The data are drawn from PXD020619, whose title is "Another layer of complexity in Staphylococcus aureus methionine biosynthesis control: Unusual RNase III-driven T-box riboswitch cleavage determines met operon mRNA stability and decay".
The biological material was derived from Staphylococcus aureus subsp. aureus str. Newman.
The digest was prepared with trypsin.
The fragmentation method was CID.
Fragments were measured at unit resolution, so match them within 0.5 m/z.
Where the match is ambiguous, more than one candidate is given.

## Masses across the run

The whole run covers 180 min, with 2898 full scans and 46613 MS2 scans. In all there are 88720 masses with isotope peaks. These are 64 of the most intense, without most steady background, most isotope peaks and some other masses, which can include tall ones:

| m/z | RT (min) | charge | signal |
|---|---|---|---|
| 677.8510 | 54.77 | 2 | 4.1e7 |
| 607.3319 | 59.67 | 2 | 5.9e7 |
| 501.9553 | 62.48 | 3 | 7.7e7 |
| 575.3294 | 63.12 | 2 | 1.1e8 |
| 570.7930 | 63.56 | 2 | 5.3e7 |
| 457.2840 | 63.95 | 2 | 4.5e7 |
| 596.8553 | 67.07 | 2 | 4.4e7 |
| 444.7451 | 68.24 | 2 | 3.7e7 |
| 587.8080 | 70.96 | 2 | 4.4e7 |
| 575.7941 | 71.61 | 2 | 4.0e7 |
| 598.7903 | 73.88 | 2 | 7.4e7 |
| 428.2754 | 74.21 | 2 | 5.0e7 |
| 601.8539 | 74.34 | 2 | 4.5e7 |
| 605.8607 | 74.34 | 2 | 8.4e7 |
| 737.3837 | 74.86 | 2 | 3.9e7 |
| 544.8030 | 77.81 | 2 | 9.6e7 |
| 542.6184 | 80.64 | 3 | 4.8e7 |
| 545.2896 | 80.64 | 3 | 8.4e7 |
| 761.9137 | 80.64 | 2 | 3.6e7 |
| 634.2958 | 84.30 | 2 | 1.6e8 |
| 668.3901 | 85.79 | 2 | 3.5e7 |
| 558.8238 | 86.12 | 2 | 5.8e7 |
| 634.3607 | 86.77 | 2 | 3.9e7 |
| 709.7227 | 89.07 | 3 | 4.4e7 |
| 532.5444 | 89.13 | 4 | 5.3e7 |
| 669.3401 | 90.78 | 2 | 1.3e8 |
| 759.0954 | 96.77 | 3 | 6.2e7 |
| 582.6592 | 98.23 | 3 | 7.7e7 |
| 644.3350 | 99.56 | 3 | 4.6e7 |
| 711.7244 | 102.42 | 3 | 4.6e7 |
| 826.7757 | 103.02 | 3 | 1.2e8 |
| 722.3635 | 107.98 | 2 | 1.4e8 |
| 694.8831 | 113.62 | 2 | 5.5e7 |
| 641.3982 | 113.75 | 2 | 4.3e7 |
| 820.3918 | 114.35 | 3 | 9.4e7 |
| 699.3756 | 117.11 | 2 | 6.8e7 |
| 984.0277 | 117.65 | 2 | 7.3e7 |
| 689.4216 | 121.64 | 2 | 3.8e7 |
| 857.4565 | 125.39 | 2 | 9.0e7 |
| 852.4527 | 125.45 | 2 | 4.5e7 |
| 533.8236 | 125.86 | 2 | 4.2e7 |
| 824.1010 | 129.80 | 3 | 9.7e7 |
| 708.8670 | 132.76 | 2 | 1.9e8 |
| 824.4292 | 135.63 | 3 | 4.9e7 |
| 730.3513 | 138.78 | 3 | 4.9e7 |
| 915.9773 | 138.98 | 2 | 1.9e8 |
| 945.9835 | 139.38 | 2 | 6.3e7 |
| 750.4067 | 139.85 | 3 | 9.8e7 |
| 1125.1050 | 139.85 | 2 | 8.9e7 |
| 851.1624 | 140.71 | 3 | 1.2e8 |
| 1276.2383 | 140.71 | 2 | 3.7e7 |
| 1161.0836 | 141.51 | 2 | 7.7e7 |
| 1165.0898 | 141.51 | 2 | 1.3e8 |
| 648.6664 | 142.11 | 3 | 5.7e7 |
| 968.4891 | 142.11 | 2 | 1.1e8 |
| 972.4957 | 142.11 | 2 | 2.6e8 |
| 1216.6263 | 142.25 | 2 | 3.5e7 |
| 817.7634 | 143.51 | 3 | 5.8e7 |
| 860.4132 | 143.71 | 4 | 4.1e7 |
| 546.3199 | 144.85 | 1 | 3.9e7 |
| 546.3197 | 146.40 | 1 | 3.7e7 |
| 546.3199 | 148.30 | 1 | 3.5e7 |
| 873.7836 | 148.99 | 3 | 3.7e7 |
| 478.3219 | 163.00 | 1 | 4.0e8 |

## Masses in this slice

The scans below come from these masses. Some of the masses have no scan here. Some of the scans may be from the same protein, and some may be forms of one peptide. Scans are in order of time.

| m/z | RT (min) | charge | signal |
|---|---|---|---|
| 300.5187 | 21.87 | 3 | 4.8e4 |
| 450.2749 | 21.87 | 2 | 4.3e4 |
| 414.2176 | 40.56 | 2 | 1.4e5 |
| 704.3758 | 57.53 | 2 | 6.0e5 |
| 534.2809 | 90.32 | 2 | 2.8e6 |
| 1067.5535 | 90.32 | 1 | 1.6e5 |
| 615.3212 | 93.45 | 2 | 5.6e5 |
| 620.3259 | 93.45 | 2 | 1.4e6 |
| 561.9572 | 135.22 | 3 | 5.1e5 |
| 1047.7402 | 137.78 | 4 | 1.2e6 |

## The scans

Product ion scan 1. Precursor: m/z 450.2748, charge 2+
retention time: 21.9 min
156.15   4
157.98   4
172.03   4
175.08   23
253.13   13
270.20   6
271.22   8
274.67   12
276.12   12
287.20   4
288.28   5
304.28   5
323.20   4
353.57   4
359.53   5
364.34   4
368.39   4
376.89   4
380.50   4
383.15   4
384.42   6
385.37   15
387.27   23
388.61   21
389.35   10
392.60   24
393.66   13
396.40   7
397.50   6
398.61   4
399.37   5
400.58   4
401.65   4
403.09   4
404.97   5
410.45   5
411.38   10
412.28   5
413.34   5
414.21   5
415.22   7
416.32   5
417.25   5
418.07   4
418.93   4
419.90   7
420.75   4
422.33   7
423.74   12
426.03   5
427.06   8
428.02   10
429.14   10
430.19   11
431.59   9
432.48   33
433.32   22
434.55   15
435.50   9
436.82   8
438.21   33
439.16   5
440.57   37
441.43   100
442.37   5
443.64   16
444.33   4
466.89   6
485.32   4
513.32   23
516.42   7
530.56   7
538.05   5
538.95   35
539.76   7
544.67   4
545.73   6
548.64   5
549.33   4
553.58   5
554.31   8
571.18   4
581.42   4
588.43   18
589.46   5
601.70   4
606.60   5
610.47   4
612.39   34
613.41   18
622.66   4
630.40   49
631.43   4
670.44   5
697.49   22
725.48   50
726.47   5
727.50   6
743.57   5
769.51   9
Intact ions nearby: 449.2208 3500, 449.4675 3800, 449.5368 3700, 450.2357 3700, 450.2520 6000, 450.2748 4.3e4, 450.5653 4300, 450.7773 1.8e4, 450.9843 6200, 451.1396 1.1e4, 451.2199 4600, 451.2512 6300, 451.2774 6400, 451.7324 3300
Identified fragments: 175.08 y_1 +R | 288.28 y_2 +I | 387.27 y_3 +V | 516.42 y_4 +E | 630.40 y_5 +N | 513.32 b_4 | 612.39 b_5 +V | 725.48 b_6 +I | 271.22 y_2-NH3 | 769.51 y_6-NH3 | 253.13 b_2-NH3 | 697.49 a_6 | 441.43 precursor-H2O++ | 631.43 y_5 M+1 | 726.47 b_6 M+1
Candidate sequences: {"IRNEVIR": "firm, 98%"}

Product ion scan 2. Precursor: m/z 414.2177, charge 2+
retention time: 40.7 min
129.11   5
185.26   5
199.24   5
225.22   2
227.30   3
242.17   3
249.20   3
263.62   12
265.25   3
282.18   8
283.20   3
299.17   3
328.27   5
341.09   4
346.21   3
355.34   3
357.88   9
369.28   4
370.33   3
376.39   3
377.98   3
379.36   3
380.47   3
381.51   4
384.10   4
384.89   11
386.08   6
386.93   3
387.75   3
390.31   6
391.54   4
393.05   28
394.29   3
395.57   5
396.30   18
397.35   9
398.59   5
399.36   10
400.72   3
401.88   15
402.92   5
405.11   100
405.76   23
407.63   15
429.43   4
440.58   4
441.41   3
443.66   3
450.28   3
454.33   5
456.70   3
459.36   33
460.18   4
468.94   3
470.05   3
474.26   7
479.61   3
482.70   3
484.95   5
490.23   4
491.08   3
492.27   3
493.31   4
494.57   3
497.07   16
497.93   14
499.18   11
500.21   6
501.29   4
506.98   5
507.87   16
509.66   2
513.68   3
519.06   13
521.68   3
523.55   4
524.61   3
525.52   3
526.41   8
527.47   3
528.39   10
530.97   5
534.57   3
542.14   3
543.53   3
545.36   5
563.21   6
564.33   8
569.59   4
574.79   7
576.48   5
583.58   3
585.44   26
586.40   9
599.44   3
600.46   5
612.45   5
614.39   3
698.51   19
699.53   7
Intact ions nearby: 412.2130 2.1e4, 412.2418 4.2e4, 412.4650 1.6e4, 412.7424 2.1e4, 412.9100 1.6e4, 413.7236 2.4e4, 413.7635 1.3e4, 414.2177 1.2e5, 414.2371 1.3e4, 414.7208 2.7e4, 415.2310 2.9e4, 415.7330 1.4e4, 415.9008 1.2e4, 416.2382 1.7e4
Identified fragments: 185.26 y_1 +R(+10.01) | 282.18 y_2 +P | 429.43 y_3 +F | 526.41 y_4 +P | 698.51 y_6 +TA | 399.36 b_4 | 528.39 b_5-H2O | 405.11 precursor-H2O++ | 527.47 y_4 M+1 | 699.53 y_6 M+1
Candidate sequences: {"ETAPFPR(+10.01)": "firm, 99%"}

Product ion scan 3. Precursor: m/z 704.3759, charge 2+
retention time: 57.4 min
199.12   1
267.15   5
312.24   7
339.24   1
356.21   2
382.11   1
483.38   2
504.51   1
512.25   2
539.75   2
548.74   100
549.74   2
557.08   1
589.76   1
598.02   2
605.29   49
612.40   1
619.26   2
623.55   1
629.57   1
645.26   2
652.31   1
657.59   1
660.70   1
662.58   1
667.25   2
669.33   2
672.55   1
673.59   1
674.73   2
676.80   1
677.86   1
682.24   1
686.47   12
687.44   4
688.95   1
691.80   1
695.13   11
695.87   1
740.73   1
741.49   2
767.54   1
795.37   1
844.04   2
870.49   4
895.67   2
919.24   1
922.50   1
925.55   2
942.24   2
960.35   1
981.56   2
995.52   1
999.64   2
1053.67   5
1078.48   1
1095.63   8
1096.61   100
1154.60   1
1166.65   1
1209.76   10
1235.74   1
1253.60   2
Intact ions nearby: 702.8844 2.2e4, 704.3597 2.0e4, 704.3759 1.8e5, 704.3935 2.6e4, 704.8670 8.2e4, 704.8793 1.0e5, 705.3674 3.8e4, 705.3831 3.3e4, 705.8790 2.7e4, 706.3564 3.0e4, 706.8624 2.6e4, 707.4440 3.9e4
Identified fragments: 483.38 y_4 | 870.49 y_7 +EEE | 999.64 y_8 +E | 1096.61 y_9 +P | 548.74 y_9++ | 1209.76 y_10 +I | 605.29 y_10++ | 312.24 b_3 +VVI | 1253.60 b_11 | 539.75 y_9-H2O++ | 695.13 precursor-H2O++
Candidate sequences: {"VVIPEEEETQVK(+8.01)": "firm, 99%"}

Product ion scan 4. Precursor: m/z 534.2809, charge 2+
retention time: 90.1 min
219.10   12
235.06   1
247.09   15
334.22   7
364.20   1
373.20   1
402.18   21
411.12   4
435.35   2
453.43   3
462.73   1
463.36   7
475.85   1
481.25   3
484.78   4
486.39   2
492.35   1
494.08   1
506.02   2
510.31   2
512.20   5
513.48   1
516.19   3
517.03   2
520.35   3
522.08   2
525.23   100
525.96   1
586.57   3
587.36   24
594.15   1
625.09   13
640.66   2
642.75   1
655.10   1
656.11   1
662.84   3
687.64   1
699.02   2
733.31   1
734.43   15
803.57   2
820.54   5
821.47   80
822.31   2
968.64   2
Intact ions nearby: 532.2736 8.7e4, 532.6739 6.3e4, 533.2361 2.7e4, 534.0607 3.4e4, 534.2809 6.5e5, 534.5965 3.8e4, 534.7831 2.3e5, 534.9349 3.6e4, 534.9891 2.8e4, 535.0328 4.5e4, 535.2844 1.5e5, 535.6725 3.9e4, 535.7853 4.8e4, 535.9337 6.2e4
Identified fragments: 587.36 y_5 | 734.43 y_6 +F | 821.47 y_7 +S | 484.78 y_8++ +F | 247.09 b_2 +VF | 334.22 b_3 +S | 481.25 b_4 +F | 512.20 y_4-H2O | 803.57 y_7-H2O | 402.18 y_7-H2O++ | 463.36 b_4-H2O | 520.35 b_5-H2O | 219.10 a_2 | 525.23 precursor-H2O++ | 822.31 y_7 M+1
Candidate sequences: {"VFSFGPTFR(+10.01)": "firm, 99%"}

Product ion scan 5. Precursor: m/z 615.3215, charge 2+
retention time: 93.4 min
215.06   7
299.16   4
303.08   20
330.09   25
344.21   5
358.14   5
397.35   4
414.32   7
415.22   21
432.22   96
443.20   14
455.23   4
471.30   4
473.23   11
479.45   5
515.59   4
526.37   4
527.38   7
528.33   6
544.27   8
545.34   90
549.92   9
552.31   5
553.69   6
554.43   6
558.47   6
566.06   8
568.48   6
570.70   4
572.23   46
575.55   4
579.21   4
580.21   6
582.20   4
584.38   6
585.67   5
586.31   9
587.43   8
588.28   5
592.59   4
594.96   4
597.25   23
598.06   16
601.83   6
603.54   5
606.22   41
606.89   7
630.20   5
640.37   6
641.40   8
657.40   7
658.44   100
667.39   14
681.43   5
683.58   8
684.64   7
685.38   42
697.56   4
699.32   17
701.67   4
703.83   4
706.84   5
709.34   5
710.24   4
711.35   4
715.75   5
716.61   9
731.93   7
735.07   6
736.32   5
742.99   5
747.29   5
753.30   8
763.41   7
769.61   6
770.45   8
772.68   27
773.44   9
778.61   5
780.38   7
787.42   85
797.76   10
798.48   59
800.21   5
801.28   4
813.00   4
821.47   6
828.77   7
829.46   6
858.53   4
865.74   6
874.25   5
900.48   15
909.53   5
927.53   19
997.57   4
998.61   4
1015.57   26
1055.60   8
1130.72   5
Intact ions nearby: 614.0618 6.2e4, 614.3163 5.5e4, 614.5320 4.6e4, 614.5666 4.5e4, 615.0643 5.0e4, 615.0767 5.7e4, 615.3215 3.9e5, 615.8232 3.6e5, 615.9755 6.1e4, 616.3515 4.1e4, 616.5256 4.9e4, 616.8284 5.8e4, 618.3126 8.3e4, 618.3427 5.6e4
Identified fragments: 303.08 y_2 +QR | 432.22 y_3 +E | 545.34 y_4 +L | 658.44 y_5 +L | 787.42 y_6 +E | 900.48 y_7 +L | 1015.57 y_8 +D | 215.06 b_2 +VD | 330.09 b_3 +D | 443.20 b_4 +L | 572.23 b_5 +E | 685.38 b_6 +L | 798.48 b_7 +L | 927.53 b_8 +E | 1055.60 b_9 +Q | 640.37 y_5-H2O | 641.40 y_5-NH3 | 997.57 y_8-H2O | 667.39 b_6-H2O | 780.38 b_7-H2O | 909.53 b_8-H2O | 544.27 a_5 | 415.22 a_4 or y_3-NH3 | 606.22 precursor-H2O++
Candidate sequences: {"VDDLELLEQR": "firm, 99%"}

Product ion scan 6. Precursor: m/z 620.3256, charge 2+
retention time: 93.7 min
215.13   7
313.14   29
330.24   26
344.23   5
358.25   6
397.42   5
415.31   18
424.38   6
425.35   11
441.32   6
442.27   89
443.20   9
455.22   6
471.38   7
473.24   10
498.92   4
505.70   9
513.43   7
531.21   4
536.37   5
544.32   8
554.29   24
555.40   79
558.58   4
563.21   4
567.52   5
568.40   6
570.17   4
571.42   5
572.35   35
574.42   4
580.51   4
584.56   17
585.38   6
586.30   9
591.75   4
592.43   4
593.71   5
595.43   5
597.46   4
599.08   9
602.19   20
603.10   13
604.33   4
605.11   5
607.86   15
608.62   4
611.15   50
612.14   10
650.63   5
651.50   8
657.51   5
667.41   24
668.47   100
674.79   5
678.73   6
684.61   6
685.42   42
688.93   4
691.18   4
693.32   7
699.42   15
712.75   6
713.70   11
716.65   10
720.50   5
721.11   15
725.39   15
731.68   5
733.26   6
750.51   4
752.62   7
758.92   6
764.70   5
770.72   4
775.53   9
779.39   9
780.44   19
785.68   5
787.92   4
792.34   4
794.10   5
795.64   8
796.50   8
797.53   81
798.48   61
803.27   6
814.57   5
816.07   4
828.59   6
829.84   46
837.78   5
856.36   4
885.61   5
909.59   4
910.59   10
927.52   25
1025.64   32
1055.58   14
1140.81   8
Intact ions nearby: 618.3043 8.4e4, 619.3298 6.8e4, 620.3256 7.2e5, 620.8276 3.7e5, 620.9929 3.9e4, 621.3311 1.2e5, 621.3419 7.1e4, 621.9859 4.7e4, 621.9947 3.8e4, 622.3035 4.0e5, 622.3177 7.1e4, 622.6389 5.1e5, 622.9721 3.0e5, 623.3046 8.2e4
Compared with scan 5, the neutral mass is about 10.01 Da heavier. Recurring here: that scan's b_2, b_3, b_5, b_6, b_8 and b_9. Shifted by that mass: scan 5's y_3 to 442.27, y_4 to 555.40, y_5 to 668.47, y_6 to 797.53, y_7 to 910.59.
Identified fragments: 442.27 y_3 +EQR(+10.01) | 555.40 y_4 +L | 668.47 y_5 +L | 797.53 y_6 +E | 910.59 y_7 +L | 1025.64 y_8 +D | 215.13 b_2 +VD | 330.24 b_3 +D | 572.35 b_5 +LE | 685.42 b_6 +L | 927.52 b_8 +LE | 1055.58 b_9 +Q | 424.38 y_3-H2O | 651.50 y_5-NH3 | 554.29 b_5-H2O | 667.41 b_6-H2O | 909.59 b_8-H2O | 415.31 a_4 | 544.32 a_5 | 313.14 y_2 or b_3-NH3 | 425.35 b_4-H2O or y_3-NH3 | 780.44 b_7-H2O or y_6-NH3 | 611.15 precursor-H2O++
Candidate sequences: {"VDDLELLEQR(+10.01)": "firm, 99%"}

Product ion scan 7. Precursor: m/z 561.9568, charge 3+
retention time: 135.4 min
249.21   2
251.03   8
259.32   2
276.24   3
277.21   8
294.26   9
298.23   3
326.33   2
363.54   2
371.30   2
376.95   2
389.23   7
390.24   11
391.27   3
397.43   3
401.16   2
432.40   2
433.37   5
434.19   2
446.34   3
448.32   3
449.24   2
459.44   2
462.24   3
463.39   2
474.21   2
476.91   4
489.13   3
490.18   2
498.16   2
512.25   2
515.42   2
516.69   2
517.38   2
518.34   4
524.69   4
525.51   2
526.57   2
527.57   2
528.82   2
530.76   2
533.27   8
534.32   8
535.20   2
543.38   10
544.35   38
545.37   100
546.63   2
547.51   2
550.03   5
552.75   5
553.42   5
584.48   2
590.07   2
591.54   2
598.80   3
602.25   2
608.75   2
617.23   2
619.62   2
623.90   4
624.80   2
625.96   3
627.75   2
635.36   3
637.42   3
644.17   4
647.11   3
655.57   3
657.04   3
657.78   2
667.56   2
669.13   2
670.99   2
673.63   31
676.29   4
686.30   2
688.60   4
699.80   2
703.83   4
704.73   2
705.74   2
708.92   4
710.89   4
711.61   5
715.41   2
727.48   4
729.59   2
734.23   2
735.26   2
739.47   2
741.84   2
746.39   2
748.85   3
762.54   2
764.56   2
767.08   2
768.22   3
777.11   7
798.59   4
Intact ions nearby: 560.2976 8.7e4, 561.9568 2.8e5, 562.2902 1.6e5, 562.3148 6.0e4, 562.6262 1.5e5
Identified fragments: none made
Candidate sequences: none found

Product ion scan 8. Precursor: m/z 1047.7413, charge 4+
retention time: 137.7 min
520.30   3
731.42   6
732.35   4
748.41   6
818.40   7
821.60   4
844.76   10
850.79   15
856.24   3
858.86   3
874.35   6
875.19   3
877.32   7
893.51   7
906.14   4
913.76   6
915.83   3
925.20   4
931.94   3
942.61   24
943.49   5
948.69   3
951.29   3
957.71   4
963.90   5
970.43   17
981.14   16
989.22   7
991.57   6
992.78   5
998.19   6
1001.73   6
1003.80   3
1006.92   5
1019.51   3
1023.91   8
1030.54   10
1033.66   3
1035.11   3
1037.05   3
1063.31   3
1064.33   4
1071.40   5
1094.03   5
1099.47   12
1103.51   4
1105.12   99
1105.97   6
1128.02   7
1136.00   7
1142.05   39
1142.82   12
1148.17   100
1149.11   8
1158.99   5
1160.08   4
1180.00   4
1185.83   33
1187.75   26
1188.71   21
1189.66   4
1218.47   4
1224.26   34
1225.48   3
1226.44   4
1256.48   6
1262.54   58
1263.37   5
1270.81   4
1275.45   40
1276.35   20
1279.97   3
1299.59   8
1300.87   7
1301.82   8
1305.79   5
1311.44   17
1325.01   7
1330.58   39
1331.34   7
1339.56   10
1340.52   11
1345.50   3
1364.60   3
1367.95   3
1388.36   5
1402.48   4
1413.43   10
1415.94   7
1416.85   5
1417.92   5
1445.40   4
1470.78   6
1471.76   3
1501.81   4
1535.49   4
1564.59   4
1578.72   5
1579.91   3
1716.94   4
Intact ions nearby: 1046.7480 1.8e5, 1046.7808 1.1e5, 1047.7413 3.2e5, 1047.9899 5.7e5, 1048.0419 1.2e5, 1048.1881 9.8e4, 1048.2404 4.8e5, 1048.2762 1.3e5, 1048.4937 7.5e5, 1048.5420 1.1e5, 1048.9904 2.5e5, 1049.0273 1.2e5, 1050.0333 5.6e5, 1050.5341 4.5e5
Identified fragments: 731.42 y_6 | 991.57 y_8 +FI | 1187.75 y_10 +PV | 1300.87 y_11 +L | 1578.72 y_13 +YD | 1275.45 y_22++ | 850.79 y_22+++ | 1023.91 y_27+++ | 520.30 b_5 | 748.41 b_7 +DI | 877.32 b_8 +E | 1063.31 b_9 +W | 1364.60 b_12 +GED | 1339.56 y_24++ or b_36-H2O+++ | 732.35 y_6 M+1 | 1188.71 y_10 M+1 | 1579.91 y_13 M+1
Candidate sequences: {"AEGFDDIEWGEDFGAPHETAIANHYDLPVFITNYPTK(+8.01)": "firm, 99%"}

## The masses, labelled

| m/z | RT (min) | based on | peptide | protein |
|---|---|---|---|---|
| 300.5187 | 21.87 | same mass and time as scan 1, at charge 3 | IRNEVIR | asnS |
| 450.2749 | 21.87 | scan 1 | IRNEVIR | asnS |
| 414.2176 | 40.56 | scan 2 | ETAPFPR(+10.01) | asnS |
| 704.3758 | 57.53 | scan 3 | VVIPEEEETQVK(+8.01) | nusG |
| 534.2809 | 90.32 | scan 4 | VFSFGPTFR(+10.01) | asnS |
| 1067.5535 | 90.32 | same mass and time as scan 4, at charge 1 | VFSFGPTFR(+10.01) | asnS |
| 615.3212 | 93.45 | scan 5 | VDDLELLEQR | asnS |
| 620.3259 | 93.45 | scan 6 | VDDLELLEQR(+10.01) | asnS |
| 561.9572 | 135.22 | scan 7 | unknown | - |
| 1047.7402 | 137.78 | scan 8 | AEGFDDIEWGEDFGAPHETAIANHYDLPVFITNYPTK(+8.01) | asnS |

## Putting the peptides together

- Scans 1, 2, 4, 5, 6 and 8: 5 peptides of Asparagine--tRNA ligase (asnS, A6QH05). These scans cover residues 132-138, 198-206, 288-324, 361-370 and 417-423 of its 430 residues.